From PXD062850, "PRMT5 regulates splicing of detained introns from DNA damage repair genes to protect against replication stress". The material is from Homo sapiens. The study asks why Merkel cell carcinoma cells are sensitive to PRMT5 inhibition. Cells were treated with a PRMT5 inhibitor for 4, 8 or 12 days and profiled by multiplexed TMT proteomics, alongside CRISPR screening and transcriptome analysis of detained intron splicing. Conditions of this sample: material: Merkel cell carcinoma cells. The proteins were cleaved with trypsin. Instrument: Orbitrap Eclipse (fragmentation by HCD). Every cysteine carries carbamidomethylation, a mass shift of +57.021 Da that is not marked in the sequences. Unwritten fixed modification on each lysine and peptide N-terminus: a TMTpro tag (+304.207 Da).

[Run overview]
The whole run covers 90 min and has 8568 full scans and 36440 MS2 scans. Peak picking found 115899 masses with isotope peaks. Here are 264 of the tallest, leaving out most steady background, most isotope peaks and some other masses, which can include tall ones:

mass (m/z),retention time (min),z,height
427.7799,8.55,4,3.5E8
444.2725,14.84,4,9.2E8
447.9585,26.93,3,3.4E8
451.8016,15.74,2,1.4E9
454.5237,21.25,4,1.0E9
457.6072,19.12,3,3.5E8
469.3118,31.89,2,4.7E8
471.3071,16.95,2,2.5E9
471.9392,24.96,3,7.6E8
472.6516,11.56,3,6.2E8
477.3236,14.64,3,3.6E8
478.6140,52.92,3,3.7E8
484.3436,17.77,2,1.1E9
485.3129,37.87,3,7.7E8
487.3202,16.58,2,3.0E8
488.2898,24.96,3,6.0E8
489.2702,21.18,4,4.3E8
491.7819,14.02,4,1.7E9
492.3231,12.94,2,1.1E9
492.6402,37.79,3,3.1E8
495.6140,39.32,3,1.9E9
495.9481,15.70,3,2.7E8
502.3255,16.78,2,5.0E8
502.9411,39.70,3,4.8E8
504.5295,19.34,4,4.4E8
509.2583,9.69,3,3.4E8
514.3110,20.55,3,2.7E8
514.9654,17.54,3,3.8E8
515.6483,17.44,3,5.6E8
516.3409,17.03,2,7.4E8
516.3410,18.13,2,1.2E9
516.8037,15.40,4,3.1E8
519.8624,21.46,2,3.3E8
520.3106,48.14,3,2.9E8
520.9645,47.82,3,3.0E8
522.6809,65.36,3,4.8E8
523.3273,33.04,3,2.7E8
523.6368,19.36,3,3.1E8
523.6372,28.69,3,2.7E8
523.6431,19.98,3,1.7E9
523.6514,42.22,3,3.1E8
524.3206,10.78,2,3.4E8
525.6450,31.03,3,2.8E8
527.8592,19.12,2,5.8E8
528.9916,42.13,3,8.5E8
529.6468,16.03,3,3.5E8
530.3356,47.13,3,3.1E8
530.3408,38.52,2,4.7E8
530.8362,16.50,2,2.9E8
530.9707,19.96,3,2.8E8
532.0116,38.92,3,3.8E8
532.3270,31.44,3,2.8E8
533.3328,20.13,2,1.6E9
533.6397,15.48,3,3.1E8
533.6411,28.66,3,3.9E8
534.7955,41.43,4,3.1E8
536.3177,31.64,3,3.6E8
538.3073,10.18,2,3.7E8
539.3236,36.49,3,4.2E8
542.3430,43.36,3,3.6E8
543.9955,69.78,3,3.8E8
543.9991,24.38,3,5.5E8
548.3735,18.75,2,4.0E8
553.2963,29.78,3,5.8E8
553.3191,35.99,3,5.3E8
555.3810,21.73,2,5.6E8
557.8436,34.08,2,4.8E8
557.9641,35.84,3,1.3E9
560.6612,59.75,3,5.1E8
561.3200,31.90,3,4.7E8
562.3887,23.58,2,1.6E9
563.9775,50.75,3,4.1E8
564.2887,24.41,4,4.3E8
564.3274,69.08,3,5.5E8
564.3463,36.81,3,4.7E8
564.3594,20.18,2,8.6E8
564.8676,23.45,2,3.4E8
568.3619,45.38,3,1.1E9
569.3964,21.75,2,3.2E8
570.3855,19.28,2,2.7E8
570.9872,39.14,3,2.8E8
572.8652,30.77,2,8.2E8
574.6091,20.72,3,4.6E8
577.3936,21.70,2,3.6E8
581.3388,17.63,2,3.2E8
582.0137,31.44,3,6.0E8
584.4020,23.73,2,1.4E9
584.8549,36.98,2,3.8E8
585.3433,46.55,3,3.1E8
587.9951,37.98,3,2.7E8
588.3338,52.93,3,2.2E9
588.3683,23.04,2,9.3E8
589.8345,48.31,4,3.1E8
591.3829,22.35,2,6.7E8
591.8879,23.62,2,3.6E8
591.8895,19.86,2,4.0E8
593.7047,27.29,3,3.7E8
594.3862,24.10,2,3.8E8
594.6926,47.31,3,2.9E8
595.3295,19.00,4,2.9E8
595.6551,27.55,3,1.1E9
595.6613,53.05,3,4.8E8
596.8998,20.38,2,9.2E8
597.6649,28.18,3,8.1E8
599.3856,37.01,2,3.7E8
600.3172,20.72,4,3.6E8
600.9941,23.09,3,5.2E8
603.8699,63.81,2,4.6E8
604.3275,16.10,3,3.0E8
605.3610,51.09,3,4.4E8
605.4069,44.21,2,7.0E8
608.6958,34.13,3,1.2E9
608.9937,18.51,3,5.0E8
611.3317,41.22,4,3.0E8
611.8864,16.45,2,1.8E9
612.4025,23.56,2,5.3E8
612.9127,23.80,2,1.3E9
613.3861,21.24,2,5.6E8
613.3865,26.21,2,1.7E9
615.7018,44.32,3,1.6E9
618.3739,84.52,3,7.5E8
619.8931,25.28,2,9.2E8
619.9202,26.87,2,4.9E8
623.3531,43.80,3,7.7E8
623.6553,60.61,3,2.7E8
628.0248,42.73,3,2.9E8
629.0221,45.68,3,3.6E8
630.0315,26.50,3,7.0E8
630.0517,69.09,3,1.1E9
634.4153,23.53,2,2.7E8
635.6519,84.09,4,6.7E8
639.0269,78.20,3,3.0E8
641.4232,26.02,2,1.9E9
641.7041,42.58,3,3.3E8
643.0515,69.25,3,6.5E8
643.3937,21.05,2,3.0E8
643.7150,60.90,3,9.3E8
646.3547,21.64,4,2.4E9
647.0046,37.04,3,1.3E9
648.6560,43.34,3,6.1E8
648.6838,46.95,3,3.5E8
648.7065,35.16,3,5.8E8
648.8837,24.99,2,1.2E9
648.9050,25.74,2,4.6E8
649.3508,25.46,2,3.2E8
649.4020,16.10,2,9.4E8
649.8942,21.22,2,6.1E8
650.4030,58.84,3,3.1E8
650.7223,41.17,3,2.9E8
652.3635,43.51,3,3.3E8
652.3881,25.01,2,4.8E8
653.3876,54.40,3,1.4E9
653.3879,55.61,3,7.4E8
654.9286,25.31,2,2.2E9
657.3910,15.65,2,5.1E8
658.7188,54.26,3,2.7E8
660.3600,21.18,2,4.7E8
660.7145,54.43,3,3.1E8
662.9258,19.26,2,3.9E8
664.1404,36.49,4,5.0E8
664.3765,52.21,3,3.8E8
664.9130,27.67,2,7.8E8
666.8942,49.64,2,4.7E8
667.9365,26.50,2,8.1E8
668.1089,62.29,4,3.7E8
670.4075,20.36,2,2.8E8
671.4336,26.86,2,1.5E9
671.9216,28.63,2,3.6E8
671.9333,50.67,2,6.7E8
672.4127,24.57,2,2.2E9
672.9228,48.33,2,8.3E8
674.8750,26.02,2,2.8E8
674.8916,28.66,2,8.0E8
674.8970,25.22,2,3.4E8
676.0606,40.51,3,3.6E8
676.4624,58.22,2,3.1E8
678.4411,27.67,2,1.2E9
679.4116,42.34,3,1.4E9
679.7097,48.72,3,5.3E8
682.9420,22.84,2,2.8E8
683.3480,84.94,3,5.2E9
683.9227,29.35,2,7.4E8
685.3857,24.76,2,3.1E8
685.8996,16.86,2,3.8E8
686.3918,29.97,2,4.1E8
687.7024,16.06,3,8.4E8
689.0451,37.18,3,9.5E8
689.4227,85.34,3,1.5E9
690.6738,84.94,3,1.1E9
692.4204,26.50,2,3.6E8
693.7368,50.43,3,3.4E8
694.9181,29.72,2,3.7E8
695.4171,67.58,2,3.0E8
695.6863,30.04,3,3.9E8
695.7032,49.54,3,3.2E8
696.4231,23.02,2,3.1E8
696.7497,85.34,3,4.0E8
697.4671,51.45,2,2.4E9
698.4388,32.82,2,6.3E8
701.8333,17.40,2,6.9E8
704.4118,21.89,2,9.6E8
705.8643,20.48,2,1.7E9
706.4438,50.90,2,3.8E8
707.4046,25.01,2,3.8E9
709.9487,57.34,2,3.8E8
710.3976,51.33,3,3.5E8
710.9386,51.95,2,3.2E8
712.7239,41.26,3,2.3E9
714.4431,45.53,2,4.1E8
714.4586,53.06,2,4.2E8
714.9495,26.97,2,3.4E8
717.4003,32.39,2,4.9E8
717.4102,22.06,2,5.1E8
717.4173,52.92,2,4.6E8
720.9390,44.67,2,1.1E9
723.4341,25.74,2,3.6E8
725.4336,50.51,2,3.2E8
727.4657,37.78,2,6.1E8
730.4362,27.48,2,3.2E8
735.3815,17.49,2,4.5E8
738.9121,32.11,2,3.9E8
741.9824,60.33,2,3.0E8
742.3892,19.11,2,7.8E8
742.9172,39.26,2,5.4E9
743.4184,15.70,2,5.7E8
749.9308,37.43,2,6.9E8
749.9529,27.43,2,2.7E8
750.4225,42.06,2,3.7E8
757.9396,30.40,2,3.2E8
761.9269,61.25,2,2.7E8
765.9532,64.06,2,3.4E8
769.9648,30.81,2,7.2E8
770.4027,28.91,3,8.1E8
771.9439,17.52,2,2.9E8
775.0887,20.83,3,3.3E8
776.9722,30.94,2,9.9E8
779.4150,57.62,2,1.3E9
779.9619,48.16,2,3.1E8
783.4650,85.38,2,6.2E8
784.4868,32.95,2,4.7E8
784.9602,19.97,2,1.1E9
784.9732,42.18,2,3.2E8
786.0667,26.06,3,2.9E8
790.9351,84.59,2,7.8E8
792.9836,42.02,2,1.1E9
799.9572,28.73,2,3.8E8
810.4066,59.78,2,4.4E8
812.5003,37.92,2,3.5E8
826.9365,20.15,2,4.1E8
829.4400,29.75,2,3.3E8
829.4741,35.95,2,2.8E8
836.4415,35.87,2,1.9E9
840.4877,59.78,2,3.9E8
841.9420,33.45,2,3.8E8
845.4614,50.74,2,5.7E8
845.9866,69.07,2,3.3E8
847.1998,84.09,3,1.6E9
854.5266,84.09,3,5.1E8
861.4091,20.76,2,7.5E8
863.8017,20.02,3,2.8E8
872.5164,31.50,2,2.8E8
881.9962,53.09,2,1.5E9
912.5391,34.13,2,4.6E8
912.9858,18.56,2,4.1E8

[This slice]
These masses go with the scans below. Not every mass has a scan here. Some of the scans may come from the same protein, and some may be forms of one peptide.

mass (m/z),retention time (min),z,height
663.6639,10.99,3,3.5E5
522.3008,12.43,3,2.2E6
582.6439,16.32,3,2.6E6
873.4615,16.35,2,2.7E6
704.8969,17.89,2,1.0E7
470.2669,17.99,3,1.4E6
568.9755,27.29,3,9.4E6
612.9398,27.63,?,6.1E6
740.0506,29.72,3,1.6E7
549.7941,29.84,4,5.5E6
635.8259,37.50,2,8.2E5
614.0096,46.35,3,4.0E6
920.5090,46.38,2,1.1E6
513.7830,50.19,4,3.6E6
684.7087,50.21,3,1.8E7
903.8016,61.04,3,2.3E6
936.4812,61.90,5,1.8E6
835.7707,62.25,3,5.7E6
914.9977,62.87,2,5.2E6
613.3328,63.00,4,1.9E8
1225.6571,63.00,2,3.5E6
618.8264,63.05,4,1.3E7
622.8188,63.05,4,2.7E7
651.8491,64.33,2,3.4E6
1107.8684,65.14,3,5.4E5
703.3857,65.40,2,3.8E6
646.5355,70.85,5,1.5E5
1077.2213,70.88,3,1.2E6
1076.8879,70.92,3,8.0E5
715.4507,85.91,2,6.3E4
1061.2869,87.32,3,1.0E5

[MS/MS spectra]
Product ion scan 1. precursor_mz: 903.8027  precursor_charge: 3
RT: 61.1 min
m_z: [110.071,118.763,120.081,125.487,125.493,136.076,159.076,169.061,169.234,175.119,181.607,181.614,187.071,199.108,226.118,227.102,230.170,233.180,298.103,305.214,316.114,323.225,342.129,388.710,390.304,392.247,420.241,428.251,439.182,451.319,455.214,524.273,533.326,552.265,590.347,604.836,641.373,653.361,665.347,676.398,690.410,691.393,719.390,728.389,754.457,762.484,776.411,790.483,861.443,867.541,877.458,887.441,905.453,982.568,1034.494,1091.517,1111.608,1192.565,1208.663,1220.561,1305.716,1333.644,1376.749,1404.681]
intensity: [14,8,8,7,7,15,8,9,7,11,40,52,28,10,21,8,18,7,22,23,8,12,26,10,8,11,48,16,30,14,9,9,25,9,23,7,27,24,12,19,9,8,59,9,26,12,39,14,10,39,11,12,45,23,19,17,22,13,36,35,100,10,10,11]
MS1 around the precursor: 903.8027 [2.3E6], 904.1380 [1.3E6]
Assignment: DLGEGEEGELAPPEDLLGRPQAL (almost certain)
Interpreted peaks: 428.251: y4+ | 641.373: y6+ | 754.457: y7+ | 867.541: y8+ | 982.568: y9+ | 1111.608: y10+ | 1208.663: y11+ | 604.836: y11++ | 1305.716: y12+ | 653.361: y12++ | 1376.749: y13+ | 420.241: b1+ | 533.326: b2+ | 590.347: b3+ | 719.390: b4+ | 776.411: b5+ | 905.453: b6+ | 1034.494: b7+ | 1091.517: b8+ | 1220.561: b9+ | 1333.644: b10+ | 1404.681: b11+ | 887.441: b6-H2O+ | 392.247: a1+ | 691.393: a4+ | 877.458: a6+ | 1192.565: a9+ | 159.076: GE-CO internal | 169.061: GE-H2O internal | 187.071: GE internal | 199.108: PE-CO internal | 226.118: PQ internal | 227.102: PE internal | 298.103: EGE-H2O internal | 316.114: EGE internal | 342.129: PED internal | 439.182: PPED internal | 455.214: PEDL internal | 552.265: PPEDL internal | 665.347: PPEDLL internal | 305.214: cleaved tag

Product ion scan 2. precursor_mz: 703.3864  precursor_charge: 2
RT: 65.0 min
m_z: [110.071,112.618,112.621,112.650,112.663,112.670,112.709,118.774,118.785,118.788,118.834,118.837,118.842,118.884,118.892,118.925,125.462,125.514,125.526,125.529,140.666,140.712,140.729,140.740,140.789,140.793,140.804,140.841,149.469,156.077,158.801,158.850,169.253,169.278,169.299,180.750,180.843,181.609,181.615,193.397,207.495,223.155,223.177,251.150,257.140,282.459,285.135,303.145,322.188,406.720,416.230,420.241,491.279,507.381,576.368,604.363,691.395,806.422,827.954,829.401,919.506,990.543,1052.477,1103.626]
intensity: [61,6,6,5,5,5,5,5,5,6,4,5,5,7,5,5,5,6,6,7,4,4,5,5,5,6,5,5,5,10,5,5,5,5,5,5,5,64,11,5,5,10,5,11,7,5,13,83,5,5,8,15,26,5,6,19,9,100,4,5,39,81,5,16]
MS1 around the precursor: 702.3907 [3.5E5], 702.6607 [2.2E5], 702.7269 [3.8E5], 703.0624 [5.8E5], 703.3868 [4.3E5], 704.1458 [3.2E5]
Assignment: DALSDLALHF (almost certain)
Interpreted peaks: 303.145: y2+ | 416.230: y3+ | 420.241: b1+ | 491.279: b2+ | 604.363: b3+ | 691.395: b4+ | 806.422: b5+ | 919.506: b6+ | 990.543: b7+ | 1103.626: b8+ | 285.135: y2-H2O+ | 576.368: a3+ | 223.155: LH-CO internal | 251.150: LH internal | 322.188: ALH internal | 110.071: H immonium

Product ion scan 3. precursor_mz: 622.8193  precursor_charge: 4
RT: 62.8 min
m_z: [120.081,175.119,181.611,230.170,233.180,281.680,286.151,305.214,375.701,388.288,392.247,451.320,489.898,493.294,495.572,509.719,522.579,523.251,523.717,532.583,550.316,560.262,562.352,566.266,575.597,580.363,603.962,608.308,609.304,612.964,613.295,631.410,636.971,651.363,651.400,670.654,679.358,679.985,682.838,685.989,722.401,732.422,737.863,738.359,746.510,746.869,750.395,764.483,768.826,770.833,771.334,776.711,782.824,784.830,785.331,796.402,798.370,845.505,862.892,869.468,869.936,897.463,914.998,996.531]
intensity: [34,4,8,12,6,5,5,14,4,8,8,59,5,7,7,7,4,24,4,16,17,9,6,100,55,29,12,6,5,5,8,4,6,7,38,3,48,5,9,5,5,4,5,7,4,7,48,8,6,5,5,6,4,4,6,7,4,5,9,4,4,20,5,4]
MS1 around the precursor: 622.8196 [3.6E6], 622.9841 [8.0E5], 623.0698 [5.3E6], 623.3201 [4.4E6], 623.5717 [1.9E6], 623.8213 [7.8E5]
Assignment: STGEAFVQFASQEIAEK with a calcium ion in place of two protons (+37.947 Da); the site is not settled (highly likely)
Interpreted peaks: 451.320: y1+ | 580.363: y2+ | 651.400: y3+ | 764.483: y4+ | 609.304: y8++ | 682.838: y9++ | 746.869: y10++ | 796.402: y11++ | 869.936: y12++ | 392.247: b1+ | 493.294: b2+ | 550.316: b3+ | 679.358: b4+ | 750.395: b5+ | 897.463: b6+ | 996.531: b7+ | 562.352: y2-H2O+ | 281.680: y2-H2O++ | 737.863: y10-H2O++ | 738.359: y10-NH3++ | 651.363: a4+ | 722.401: a5+ | 869.468: a6+ | 120.081: F immonium | 305.214: cleaved tag

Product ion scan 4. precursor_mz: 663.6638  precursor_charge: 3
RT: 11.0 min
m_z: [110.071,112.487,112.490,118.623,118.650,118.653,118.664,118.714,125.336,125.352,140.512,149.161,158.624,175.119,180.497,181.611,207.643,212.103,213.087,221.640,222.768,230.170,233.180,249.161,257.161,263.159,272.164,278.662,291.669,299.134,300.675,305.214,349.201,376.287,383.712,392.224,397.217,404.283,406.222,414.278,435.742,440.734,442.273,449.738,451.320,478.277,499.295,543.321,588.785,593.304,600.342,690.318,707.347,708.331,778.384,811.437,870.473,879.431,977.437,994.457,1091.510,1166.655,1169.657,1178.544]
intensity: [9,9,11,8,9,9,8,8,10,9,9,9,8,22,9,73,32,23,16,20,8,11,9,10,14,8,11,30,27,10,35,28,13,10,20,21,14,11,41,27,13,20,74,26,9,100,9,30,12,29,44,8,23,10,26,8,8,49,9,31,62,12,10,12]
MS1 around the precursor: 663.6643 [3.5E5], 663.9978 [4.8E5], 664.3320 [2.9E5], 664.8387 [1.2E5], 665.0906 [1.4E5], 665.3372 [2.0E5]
Assignment: HTGPNSPDTANDGFVR (almost certain)
Interpreted peaks: 175.119: y1+ | 478.277: y4+ | 593.304: y5+ | 707.347: y6+ | 778.384: y7+ | 879.431: y8+ | 994.457: y9+ | 1091.510: y10+ | 1178.544: y11+ | 442.273: b1+ | 221.640: b1++ | 543.321: b2+ | 272.164: b2++ | 600.342: b3+ | 300.675: b3++ | 349.201: b4++ | 811.437: b5+ | 406.222: b5++ | 449.738: b6++ | 257.161: y2-NH3+ | 690.318: y6-NH3+ | 977.437: y9-NH3+ | 263.159: b2-H2O++ | 291.669: b3-H2O++ | 397.217: b5-H2O++ | 440.734: b6-H2O++ | 414.278: a1+ | 212.103: PN internal | 213.087: PD internal | 299.134: PNS internal | 110.071: H immonium | 305.214: cleaved tag

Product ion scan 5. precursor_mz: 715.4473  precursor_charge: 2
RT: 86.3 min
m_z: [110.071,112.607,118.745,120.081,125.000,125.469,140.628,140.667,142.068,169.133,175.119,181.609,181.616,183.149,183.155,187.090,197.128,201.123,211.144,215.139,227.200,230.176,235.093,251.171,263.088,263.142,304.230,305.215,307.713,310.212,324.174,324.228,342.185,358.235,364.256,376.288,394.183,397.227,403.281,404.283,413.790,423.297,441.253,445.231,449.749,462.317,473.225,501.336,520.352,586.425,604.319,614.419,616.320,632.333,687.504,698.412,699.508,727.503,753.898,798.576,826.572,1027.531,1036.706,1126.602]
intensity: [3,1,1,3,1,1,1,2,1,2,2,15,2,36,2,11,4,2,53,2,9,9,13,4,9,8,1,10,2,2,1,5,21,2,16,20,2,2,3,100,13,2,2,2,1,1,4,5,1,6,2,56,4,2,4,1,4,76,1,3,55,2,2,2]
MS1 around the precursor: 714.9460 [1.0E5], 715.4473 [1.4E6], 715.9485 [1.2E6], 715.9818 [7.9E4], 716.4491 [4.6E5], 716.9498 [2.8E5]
Assignment: VPIIVPIMML (almost certain)
Interpreted peaks: 263.142: y2+ | 394.183: y3+ | 604.319: y5+ | 404.283: b1+ | 501.336: b2+ | 614.419: b3+ | 727.503: b4+ | 826.572: b5+ | 1036.706: b7+ | 376.288: a1+ | 586.425: a3+ | 699.508: a4+ | 798.576: a5+ | 169.133: VP-CO internal | 183.149: PI-CO internal | 197.128: VP internal | 211.144: PI internal | 235.093: MM-CO internal | 263.088: MM internal | 310.212: IVP internal | 324.228: PII internal | 342.185: PIM internal | 423.297: PIIV internal | 441.253: VPIM internal | 473.225: PIMM internal | 520.352: PIIVP internal | 305.215: cleaved tag

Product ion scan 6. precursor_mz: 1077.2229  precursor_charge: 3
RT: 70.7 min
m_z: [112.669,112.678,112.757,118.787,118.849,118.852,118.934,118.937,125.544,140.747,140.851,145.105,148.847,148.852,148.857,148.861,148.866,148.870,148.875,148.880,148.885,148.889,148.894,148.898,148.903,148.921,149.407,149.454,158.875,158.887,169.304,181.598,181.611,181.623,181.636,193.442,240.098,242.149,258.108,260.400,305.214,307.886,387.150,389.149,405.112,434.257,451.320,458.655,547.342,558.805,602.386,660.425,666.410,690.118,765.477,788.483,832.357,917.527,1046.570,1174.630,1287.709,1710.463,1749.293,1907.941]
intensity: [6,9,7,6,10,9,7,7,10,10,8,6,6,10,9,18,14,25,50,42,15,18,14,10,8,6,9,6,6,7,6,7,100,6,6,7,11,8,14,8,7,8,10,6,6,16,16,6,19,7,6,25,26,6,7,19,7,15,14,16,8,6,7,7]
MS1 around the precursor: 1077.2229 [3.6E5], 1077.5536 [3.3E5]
Assignment: ELIQEEQIQEVECSVESEVSQK selected as M+1 (almost certain)
Interpreted peaks: 451.320: y1+ | 666.410: y3+ | 765.477: y4+ | 434.257: b1+ | 547.342: b2+ | 660.425: b3+ | 788.483: b4+ | 917.527: b5+ | 1046.570: b6+ | 1174.630: b7+ | 1287.709: b8+ | 387.150: QEE internal | 389.149: VEC internal | 305.214: cleaved tag

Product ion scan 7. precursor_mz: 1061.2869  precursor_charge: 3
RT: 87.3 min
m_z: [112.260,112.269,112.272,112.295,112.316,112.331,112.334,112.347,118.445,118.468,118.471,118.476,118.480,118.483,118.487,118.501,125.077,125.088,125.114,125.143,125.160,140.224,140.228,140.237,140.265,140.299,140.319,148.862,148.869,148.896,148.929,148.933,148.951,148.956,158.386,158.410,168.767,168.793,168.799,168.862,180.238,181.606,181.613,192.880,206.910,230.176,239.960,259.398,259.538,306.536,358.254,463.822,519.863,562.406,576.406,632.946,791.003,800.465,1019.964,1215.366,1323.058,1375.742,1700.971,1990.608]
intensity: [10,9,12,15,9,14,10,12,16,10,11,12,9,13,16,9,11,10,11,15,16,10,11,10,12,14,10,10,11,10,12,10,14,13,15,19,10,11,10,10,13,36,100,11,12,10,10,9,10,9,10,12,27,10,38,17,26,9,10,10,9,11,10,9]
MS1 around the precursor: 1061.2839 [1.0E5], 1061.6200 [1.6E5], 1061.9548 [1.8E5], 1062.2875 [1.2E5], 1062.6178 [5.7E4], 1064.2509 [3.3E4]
Assignment: not identified

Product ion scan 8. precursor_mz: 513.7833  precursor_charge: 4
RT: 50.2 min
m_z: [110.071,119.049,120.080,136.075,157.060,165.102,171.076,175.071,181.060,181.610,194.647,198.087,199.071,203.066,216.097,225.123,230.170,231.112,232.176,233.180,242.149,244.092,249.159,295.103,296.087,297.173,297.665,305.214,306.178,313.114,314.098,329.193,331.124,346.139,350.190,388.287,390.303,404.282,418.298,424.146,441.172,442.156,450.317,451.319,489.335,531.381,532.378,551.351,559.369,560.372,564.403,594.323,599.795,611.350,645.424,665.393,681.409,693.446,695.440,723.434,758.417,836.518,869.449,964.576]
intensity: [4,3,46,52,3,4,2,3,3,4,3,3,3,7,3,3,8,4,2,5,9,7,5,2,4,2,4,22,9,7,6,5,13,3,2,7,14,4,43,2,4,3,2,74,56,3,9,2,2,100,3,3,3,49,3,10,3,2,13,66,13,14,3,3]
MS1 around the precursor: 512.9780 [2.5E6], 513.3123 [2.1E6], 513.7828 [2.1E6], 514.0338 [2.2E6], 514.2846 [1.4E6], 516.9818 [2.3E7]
Assignment: IAAYLQSDQFCK (almost certain)
Interpreted peaks: 451.319: y1+ | 611.350: y2+ | 306.178: y2++ | 758.417: y3+ | 418.298: b1+ | 489.335: b2+ | 560.372: b3+ | 723.434: b4+ | 836.518: b5+ | 964.576: b6+ | 594.323: y2-NH3+ | 297.665: y2-NH3++ | 869.449: y4-NH3+ | 599.795: y7-H2O++ | 390.303: a1+ | 532.378: a3+ | 695.440: a4+ | 175.071: SD-CO internal | 198.087: QS-H2O internal | 203.066: SD internal | 216.097: QS internal | 242.149: LQ internal | 244.092: DQ internal | 313.114: QSD-H2O internal | 331.124: QSD internal | 120.080: F immonium | 136.075: Y immonium | 305.214: cleaved tag

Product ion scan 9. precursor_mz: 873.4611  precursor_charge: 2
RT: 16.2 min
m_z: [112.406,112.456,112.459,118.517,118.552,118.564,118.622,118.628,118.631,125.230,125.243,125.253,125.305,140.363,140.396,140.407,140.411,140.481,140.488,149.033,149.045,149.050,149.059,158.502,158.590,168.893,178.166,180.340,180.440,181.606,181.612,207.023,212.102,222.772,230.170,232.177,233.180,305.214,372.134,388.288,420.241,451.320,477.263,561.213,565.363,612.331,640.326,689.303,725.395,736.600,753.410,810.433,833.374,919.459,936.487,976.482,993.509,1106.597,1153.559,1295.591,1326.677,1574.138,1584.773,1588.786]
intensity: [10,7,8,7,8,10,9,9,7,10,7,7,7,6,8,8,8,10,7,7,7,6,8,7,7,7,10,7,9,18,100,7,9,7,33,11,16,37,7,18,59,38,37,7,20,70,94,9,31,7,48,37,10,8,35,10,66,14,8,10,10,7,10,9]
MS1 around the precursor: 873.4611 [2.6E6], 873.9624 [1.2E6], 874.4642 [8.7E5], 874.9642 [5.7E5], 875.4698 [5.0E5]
Assignment: DGYIGPNCNK (almost certain)
Interpreted peaks: 451.320: y1+ | 565.363: y2+ | 725.395: y3+ | 936.487: y5+ | 993.509: y6+ | 1106.597: y7+ | 1326.677: y9+ | 420.241: b1+ | 477.263: b2+ | 640.326: b3+ | 753.410: b4+ | 810.433: b5+ | 1295.591: b9+ | 919.459: y5-NH3+ | 976.482: y6-NH3+ | 612.331: a3+ | 212.102: PN internal | 372.134: PNC internal | 305.214: cleaved tag

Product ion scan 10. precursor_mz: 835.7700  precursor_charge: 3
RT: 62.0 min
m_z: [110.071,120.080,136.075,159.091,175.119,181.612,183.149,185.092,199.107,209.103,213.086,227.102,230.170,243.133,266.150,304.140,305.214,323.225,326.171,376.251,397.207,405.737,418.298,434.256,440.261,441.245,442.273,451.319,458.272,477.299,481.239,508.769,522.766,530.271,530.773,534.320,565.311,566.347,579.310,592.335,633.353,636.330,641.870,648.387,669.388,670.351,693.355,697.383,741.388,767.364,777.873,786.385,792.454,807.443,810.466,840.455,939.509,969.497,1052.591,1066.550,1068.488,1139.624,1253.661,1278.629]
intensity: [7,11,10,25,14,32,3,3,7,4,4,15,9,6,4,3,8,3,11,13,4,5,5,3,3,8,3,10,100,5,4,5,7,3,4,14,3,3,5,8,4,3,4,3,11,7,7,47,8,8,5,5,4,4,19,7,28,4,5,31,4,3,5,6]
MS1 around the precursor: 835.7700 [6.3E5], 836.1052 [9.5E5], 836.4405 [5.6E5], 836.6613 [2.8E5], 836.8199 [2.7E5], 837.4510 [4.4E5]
Assignment: ATGYLELSNWPEVAPDPSVR (almost certain)
Interpreted peaks: 175.119: y1+ | 458.272: y4+ | 670.351: y6+ | 741.388: y7+ | 840.455: y8+ | 969.497: y9+ | 1066.550: y10+ | 376.251: b1+ | 477.299: b2+ | 534.320: b3+ | 697.383: b4+ | 810.466: b5+ | 939.509: b6+ | 1052.591: b7+ | 1139.624: b8+ | 1253.661: b9+ | 440.261: y4-H2O+ | 441.245: y4-NH3+ | 792.454: b5-H2O+ | 669.388: a4+ | 185.092: PS internal | 199.107: PE-CO internal | 213.086: PD internal | 227.102: PE internal | 243.133: LE internal | 326.171: PEV internal | 397.207: PEVA internal | 136.075: Y immonium | 159.091: W immonium | 305.214: cleaved tag

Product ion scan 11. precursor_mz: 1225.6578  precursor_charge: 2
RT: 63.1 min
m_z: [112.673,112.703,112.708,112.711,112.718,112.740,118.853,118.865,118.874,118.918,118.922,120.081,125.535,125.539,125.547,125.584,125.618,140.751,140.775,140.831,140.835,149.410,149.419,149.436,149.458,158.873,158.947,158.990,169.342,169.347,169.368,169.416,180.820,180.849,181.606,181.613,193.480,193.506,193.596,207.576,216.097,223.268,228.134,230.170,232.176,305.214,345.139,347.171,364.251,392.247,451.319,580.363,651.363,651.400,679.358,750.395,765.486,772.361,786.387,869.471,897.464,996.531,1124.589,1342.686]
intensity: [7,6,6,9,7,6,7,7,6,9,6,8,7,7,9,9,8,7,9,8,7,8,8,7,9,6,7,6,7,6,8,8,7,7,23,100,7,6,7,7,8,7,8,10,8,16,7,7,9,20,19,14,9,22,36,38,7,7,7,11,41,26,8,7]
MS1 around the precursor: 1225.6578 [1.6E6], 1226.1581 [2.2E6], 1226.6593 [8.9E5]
Compared with scan 3, this peptide measures about 37.95 Da lighter. The peaks in common include that scan's b1+, b4+, b5+, b6+, b7+, y1+, y2+ and y3+.
Assignment: STGEAFVQFASQEIAEK (almost certain)
Interpreted peaks: 451.319: y1+ | 580.363: y2+ | 651.400: y3+ | 392.247: b1+ | 679.358: b4+ | 750.395: b5+ | 897.464: b6+ | 996.531: b7+ | 1124.589: b8+ | 1342.686: b10+ | 364.251: a1+ | 651.363: a4+ | 869.471: a6+ | 345.139: SQE internal | 347.171: QFA internal | 120.081: F immonium | 305.214: cleaved tag

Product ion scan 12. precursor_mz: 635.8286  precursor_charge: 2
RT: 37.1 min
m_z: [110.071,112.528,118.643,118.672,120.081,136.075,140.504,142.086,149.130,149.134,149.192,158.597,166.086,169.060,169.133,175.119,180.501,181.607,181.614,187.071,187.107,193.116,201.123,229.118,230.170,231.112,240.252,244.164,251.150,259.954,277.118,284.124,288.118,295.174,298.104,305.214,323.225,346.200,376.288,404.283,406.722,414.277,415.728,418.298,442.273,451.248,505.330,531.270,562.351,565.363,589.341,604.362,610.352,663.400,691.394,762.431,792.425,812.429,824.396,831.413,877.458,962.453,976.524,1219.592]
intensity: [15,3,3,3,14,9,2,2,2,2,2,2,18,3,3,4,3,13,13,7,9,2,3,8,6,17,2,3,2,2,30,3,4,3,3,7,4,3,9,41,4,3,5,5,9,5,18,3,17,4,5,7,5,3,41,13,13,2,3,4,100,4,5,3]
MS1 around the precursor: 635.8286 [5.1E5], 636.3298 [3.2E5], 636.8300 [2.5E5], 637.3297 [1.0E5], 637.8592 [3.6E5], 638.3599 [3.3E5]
Assignment: VTGEADVEF (almost certain)
Interpreted peaks: 166.086: y1+ | 404.283: b1+ | 505.330: b2+ | 562.351: b3+ | 691.394: b4+ | 762.431: b5+ | 877.458: b6+ | 976.524: b7+ | 277.118: y2-H2O+ | 376.288: a1+ | 663.400: a4+ | 169.060: GE-H2O internal | 187.071: GE internal | 201.123: VE-CO internal | 229.118: VE internal | 288.118: TGE internal | 120.081: F immonium | 305.214: cleaved tag

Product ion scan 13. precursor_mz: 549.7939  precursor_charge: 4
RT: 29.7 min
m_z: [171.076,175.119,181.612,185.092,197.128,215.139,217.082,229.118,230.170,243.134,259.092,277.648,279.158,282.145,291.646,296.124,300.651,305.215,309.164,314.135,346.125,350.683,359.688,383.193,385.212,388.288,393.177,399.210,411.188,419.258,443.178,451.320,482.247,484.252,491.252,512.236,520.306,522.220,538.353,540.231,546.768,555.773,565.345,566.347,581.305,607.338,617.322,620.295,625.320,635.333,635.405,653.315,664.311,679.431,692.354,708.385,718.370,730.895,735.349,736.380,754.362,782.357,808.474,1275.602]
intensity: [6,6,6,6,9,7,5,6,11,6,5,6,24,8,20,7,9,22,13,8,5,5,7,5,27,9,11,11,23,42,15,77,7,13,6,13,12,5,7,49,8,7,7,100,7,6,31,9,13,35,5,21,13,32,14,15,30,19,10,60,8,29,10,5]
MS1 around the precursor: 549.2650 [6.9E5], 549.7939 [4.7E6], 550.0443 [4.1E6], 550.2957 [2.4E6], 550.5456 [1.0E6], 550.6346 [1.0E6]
Assignment: NESTPPSEELELDK (almost certain)
Interpreted peaks: 451.320: y1+ | 566.347: y2+ | 679.431: y3+ | 808.474: y4+ | 730.895: y10++ | 419.258: b1+ | 635.333: b3+ | 736.380: b4+ | 1275.602: b9+ | 617.322: b3-H2O+ | 718.370: b4-H2O+ | 520.306: a2+ | 607.338: a3+ | 708.385: a4+ | 185.092: PS internal | 215.139: EL-CO internal | 217.082: ES internal | 229.118: LD internal | 243.134: EL internal | 259.092: EE internal | 282.145: PPS internal | 296.124: PSE-H2O internal | 314.135: PSE internal | 346.125: SEE internal | 383.193: STPP internal | 411.188: PPSE internal | 443.178: PSEE internal | 540.231: PPSEE internal | 653.315: PPSEEL internal | 305.215: cleaved tag

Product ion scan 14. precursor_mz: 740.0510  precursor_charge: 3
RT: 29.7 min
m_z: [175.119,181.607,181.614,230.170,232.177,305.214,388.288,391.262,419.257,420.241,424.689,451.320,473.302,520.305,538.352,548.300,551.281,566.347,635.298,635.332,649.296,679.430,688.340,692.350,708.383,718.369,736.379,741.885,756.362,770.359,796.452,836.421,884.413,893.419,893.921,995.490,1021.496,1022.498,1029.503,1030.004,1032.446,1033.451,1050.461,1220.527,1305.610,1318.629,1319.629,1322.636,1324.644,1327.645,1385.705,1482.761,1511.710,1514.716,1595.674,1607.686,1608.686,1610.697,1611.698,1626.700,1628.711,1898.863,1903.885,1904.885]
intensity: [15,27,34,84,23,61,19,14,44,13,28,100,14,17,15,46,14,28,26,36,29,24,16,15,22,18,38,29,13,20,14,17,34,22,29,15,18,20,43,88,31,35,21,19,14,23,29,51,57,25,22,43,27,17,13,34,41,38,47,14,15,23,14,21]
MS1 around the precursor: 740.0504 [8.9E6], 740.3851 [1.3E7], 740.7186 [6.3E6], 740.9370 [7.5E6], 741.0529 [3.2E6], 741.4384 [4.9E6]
Against scan 13, the neutral mass is about 21.98 Da heavier. Shared peaks include scan 13's b1+, b3+, b4+, y1+, y2+ and y3+. Moved by the same mass, divided by the ion's charge: scan 13's y10++ to 741.885.
Assignment: NESTPPSEELELDK with a sodium ion in place of a proton (+21.982 Da) (unlocalised) (highly likely)
Interpreted peaks: 451.320: y1+ | 566.347: y2+ | 679.430: y3+ | 1385.705: y9+ | 1482.761: y10+ | 741.885: y10++ | 419.257: b1+ | 548.300: b2+ | 635.332: b3+ | 736.379: b4+ | 718.369: b4-H2O+ | 391.262: a1+ | 520.305: a2+ | 708.383: a4+ | 305.214: cleaved tag

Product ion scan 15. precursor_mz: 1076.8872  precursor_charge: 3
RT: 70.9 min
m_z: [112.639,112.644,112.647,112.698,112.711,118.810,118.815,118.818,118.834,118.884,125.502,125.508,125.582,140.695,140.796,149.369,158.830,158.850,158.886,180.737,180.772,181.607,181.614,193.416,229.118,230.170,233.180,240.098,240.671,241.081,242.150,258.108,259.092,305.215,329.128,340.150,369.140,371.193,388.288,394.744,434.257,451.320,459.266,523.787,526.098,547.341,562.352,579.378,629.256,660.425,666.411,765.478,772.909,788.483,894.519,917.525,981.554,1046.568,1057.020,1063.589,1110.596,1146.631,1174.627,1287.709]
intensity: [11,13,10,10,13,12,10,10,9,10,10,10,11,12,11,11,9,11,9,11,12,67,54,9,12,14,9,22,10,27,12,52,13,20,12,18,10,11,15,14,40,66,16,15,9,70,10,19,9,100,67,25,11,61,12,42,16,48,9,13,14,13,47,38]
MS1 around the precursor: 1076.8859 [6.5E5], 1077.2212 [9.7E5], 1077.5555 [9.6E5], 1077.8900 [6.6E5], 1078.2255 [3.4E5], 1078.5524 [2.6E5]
Assignment: ELIQEEQIQEVECSVESEVSQK (almost certain)
Interpreted peaks: 451.320: y1+ | 579.378: y2+ | 666.411: y3+ | 765.478: y4+ | 894.519: y5+ | 981.554: y6+ | 1110.596: y7+ | 434.257: b1+ | 547.341: b2+ | 660.425: b3+ | 788.483: b4+ | 917.525: b5+ | 1046.568: b6+ | 1174.627: b7+ | 1287.709: b8+ | 562.352: y2-NH3+ | 1146.631: a7+ | 229.118: EV internal | 240.098: QE-H2O internal | 241.081: EE-H2O internal | 242.150: IQ internal | 258.108: QE internal | 259.092: EE internal | 371.193: IQE internal | 305.215: cleaved tag

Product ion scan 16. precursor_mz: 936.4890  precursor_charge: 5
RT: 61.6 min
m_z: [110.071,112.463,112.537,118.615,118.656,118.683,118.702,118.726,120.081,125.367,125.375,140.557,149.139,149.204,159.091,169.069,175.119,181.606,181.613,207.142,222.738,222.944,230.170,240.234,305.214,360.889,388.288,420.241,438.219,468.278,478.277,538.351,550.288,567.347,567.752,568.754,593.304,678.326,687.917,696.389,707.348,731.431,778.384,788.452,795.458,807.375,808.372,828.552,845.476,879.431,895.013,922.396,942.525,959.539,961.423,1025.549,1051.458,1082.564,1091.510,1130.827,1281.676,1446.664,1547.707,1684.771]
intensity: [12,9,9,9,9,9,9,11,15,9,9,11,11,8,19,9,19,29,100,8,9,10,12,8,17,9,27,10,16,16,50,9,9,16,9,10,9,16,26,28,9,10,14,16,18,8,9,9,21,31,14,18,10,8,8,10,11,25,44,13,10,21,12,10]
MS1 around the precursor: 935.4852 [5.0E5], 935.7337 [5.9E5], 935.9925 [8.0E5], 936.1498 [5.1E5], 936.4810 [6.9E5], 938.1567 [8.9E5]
Compared with scan 4, this peptide measures about 2689.44 Da heavier. Recurring here: scan 4's y1+, y4+, y5+, y6+, y7+, y8+ and y10+.
Assignment: YVEVFKSNNVEMDWVLKHTGPNSPDTANDGFVR (almost certain)
Interpreted peaks: 175.119: y1+ | 478.277: y4+ | 593.304: y5+ | 707.348: y6+ | 778.384: y7+ | 879.431: y8+ | 1091.510: y10+ | 1446.664: y14+ | 1547.707: y15+ | 1684.771: y16+ | 468.278: b1+ | 567.347: b2+ | 696.389: b3+ | 795.458: b4+ | 942.525: b5+ | 687.917: b6++ | 731.431: b7++ | 788.452: b8++ | 845.476: b9++ | 895.013: b10++ | 959.539: b11++ | 1082.564: b13++ | 1281.676: b16++ | 110.071: H immonium | 120.081: F immonium | 159.091: W immonium | 305.214: cleaved tag

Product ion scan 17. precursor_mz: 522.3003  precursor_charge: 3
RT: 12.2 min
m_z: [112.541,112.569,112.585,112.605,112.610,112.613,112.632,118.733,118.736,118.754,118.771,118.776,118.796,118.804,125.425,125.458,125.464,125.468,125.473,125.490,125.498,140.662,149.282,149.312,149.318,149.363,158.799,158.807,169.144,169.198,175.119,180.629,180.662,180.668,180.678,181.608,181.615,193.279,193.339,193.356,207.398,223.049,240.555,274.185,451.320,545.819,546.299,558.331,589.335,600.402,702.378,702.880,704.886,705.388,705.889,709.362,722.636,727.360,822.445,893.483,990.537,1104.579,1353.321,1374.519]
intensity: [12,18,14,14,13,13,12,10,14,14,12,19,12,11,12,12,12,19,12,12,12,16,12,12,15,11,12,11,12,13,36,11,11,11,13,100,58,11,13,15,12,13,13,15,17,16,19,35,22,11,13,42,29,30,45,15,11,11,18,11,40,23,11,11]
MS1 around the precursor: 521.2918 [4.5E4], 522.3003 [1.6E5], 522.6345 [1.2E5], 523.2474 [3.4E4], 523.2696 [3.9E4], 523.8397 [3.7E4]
Assignment: RNPALYASNVR (almost certain)
Interpreted peaks: 175.119: y1+ | 274.185: y2+ | 546.299: y5+ | 709.362: y6+ | 822.445: y7+ | 893.483: y8+ | 990.537: y9+ | 1104.579: y10+ | 545.819: b7++ | 589.335: b8++ | 558.331: b2-NH3+

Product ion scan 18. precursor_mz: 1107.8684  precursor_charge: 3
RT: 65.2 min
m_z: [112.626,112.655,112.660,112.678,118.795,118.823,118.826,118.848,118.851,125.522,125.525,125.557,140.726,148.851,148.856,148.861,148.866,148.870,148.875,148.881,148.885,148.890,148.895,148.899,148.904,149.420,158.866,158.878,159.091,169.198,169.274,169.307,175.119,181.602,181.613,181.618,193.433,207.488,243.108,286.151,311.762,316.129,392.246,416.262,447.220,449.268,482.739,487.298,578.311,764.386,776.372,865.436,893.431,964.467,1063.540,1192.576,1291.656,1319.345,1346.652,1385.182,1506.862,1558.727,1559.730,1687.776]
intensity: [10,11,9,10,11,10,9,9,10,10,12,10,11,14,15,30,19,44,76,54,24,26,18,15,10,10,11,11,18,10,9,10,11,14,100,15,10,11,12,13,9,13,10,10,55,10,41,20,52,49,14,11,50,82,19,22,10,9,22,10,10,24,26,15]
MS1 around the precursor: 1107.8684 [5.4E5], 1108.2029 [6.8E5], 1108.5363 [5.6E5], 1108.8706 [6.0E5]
Assignment: SGEWEAVEVLTEEPDTNQNLCEALQR (almost certain)
Interpreted peaks: 175.119: y1+ | 416.262: y3+ | 487.298: y4+ | 776.372: y6+ | 1346.652: y11+ | 1558.727: y13+ | 1687.776: y14+ | 392.246: b1+ | 449.268: b2+ | 578.311: b3+ | 764.386: b4+ | 893.431: b5+ | 964.467: b6+ | 1063.540: b7+ | 1192.576: b8+ | 1291.656: b9+ | 286.151: y2-NH3+ | 865.436: a5+ | 159.091: W immonium | 1559.730: y13+ M+1

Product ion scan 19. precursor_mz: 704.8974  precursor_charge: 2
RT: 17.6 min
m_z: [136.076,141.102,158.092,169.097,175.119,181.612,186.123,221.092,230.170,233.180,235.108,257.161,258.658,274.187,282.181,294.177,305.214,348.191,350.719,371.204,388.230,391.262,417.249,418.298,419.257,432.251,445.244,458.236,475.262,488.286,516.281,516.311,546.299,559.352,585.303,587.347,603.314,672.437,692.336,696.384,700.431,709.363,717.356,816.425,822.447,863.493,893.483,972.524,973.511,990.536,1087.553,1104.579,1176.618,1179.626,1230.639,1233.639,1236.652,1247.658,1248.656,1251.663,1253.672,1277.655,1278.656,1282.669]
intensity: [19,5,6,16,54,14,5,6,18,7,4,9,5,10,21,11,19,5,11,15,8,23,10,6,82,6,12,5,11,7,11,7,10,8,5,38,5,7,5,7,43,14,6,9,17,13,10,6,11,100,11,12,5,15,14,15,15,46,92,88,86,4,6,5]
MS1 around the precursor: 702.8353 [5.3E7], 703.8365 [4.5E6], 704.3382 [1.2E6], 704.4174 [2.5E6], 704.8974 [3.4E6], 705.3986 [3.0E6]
Compared with scan 17, the neutral mass is about 156.10 Da lighter. Recurring here: scan 17's y1+, y2+, y5+, y6+, y7+, y8+ and y9+.
Assignment: NPALYASNVR (almost certain)
Interpreted peaks: 175.119: y1+ | 274.187: y2+ | 388.230: y3+ | 475.262: y4+ | 546.299: y5+ | 709.363: y6+ | 822.447: y7+ | 893.483: y8+ | 990.536: y9+ | 419.257: b1+ | 516.311: b2+ | 587.347: b3+ | 700.431: b4+ | 863.493: b5+ | 158.092: y1-NH3+ | 257.161: y2-NH3+ | 371.204: y3-NH3+ | 458.236: y4-NH3+ | 692.336: y6-NH3+ | 972.524: y9-H2O+ | 973.511: y9-NH3+ | 391.262: a1+ | 559.352: a3+ | 672.437: a4+ | 696.384: precursor-NH3++ | 141.102: PA-CO internal | 169.097: PA internal | 235.108: YA internal | 282.181: PAL internal | 348.191: ALY internal | 445.244: PALY internal | 516.281: PALYA internal | 603.314: PALYAS internal | 136.076: Y immonium | 305.214: cleaved tag

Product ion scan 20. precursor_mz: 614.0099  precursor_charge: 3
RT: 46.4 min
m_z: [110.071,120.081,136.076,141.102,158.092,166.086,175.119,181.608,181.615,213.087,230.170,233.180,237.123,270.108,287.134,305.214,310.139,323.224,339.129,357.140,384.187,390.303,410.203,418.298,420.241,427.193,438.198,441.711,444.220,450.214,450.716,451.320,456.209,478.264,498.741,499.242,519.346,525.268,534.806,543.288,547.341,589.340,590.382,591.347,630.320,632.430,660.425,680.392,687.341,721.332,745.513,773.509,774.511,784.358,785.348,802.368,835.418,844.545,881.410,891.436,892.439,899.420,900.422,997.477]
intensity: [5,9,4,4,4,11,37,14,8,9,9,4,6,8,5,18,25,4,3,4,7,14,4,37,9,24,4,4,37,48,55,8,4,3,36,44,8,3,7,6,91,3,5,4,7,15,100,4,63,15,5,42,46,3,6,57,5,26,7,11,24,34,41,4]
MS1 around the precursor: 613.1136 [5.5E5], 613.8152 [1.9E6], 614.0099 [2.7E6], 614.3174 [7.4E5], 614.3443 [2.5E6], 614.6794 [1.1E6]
Assignment: IEILAPPN(deam)GSVPGDR (almost certain)
Interpreted peaks: 175.119: y1+ | 444.220: y4+ | 543.288: y5+ | 630.320: y6+ | 687.341: y7+ | 802.368: y8+ | 899.420: y9+ | 450.214: y9++ | 498.741: y10++ | 418.298: b1+ | 547.341: b2+ | 660.425: b3+ | 773.509: b4+ | 844.545: b5+ | 158.092: y1-NH3+ | 427.193: y4-NH3+ | 784.358: y8-H2O+ | 785.348: y8-NH3+ | 881.410: y9-H2O+ | 390.303: a1+ | 519.346: a2+ | 632.430: a3+ | 745.513: a4+ | 213.087: PN(deam) internal | 270.108: PN(deam)G internal | 310.139: PPN(deam) internal | 357.140: PN(deam)GS internal | 456.209: PN(deam)GSV internal | 305.214: cleaved tag | 499.242: y10++ M+1

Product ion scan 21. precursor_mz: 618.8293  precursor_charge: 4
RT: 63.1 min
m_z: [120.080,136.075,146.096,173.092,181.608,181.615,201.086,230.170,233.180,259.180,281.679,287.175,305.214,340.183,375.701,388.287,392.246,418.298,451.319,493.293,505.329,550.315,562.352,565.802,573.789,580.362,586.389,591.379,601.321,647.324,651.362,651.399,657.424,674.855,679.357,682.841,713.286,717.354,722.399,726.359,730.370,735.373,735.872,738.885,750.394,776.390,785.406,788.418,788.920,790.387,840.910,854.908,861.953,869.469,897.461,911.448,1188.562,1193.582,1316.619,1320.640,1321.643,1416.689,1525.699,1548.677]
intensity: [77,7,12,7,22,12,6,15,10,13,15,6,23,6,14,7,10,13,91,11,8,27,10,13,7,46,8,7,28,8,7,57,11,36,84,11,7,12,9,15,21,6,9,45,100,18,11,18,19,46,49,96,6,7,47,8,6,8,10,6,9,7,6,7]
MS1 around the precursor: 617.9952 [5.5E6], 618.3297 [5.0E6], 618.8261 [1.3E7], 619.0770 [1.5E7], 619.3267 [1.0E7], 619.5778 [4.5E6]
Relative to scan 11, this peptide measures about 21.99 Da heavier. Shared peaks include scan 11's b1+, b4+, b5+, b6+, y1+, y2+ and y3+.
Assignment: STGEAFVQFASQEIAEK with a sodium ion in place of a proton (+21.982 Da) (unlocalised) (highly likely)
Interpreted peaks: 451.319: y1+ | 580.362: y2+ | 651.399: y3+ | 565.802: y7++ | 601.321: y8++ | 674.855: y9++ | 738.885: y10++ | 788.418: y11++ | 861.953: y12++ | 392.246: b1+ | 493.293: b2+ | 550.315: b3+ | 679.357: b4+ | 750.394: b5+ | 897.461: b6+ | 562.352: y2-H2O+ | 281.679: y2-H2O++ | 730.370: y10-NH3++ | 651.362: a4+ | 722.399: a5+ | 869.469: a6+ | 173.092: EA-CO internal | 201.086: EA internal | 120.080: F immonium | 305.214: cleaved tag | 788.920: y11++ M+1

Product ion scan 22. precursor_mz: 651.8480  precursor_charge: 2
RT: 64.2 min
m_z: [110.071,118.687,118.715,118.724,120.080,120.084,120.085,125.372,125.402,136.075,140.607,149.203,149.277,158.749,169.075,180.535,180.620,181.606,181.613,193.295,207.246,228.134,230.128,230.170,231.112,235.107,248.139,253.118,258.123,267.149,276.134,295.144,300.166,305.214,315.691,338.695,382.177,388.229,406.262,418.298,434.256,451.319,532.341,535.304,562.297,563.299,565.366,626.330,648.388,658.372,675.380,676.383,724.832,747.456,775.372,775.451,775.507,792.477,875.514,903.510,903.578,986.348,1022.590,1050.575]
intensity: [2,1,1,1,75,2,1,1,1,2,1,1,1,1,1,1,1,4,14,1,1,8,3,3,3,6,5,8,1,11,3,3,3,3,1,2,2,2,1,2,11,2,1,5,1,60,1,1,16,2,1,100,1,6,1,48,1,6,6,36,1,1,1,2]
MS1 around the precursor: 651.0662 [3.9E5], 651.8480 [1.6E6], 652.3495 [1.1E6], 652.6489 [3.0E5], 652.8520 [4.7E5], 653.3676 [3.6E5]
Assignment: EEIVQFFS (almost certain)
Interpreted peaks: 253.118: y2+ | 434.256: b1+ | 563.299: b2+ | 676.383: b3+ | 775.451: b4+ | 903.510: b5+ | 1050.575: b6+ | 235.107: y2-H2O+ | 382.177: y3-H2O+ | 658.372: b3-H2O+ | 406.262: a1+ | 535.304: a2+ | 648.388: a3+ | 747.456: a4+ | 875.514: a5+ | 228.134: VQ internal | 248.139: QF-CO internal | 267.149: FF-CO internal | 276.134: QF internal | 295.144: FF internal | 120.080: F immonium | 305.214: cleaved tag

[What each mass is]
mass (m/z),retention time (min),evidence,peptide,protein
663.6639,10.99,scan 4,HTGPNSPDTANDGFVR,HNRNPH1 (or a close relative)
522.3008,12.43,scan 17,RNPALYASNVR,LPCAT1
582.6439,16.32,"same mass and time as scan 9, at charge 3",DGYIGPNCNK,MEGF9
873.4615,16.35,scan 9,DGYIGPNCNK,MEGF9
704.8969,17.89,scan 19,NPALYASNVR,LPCAT1
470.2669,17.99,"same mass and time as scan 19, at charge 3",NPALYASNVR,LPCAT1
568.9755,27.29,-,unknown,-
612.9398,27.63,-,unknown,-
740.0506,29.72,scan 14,"NESTPPSEELELDK, carrying a sodium ion in place of a proton (+21.982 Da) at an undetermined site",TRMT10C
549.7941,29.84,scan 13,NESTPPSEELELDK,TRMT10C
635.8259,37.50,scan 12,VTGEADVEF,HNRNPH1 (or a close relative)
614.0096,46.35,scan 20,IEILAPPN(deam)GSVPGDR,AIMP1
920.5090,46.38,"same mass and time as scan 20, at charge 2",IEILAPPN(deam)GSVPGDR,AIMP1
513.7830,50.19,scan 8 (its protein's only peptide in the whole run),IAAYLQSDQFCK,GSTM3 (rests on one peptide)
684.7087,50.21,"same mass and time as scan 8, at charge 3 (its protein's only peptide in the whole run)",IAAYLQSDQFCK,GSTM3 (rests on one peptide)
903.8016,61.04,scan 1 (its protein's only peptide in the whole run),DLGEGEEGELAPPEDLLGRPQAL,RETREG2 (rests on one peptide)
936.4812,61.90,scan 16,YVEVFKSNNVEMDWVLKHTGPNSPDTANDGFVR,HNRNPH1
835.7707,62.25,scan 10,ATGYLELSNWPEVAPDPSVR,AP3B1
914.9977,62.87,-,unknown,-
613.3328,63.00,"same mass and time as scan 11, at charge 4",STGEAFVQFASQEIAEK,HNRNPH1 (or a close relative)
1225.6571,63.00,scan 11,STGEAFVQFASQEIAEK,HNRNPH1 (or a close relative)
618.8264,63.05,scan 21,STGEAFVQFASQEIAEK with a sodium ion in place of a proton (+21.982 Da) (unlocalised),HNRNPH1 (or a close relative)
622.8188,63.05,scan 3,"STGEAFVQFASQEIAEK, carrying a calcium ion in place of two protons (+37.947 Da) at an undetermined site",HNRNPH1 (or a close relative)
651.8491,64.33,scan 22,EEIVQFFS,HNRNPH1 (or a close relative)
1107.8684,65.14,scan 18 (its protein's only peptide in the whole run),SGEWEAVEVLTEEPDTNQNLCEALQR,GFOD2 (rests on one peptide)
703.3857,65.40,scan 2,DALSDLALHF,CCT4
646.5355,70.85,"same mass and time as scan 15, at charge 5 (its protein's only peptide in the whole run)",ELIQEEQIQEVECSVESEVSQK,TAF1L (or a close relative) (rests on one peptide)
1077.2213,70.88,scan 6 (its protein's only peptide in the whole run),ELIQEEQIQEVECSVESEVSQK selected as M+1,TAF1L (or a close relative) (rests on one peptide)
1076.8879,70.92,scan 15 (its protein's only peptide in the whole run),ELIQEEQIQEVECSVESEVSQK,TAF1L (or a close relative) (rests on one peptide)
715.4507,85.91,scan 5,VPIIVPIMML,AP3B1 (or a close relative)
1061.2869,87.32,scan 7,unknown,-

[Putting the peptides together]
- Scans 3, 4, 11, 12, 16, 21 and 22: 5 peptides of Heterogeneous nuclear ribonucleoprotein H (HNRNPH1, P31943). These scans cover residues 82-114, 125-132, 151-167 and 327-335 of its 449 residues. 4 of the peptides could also come from a close relative.
- Scans 5 and 10: 2 peptides of AP-3 complex subunit beta-1 (AP3B1, O00203). These scans cover residues 144-153 and 630-649 of its 1094 residues. 1 of the peptides could also come from a close relative.
- Scans 17 and 19: 2 peptides of Lysophosphatidylcholine acyltransferase 1 (LPCAT1, Q8NF37). These scans cover residues 285-295 of its 534 residues.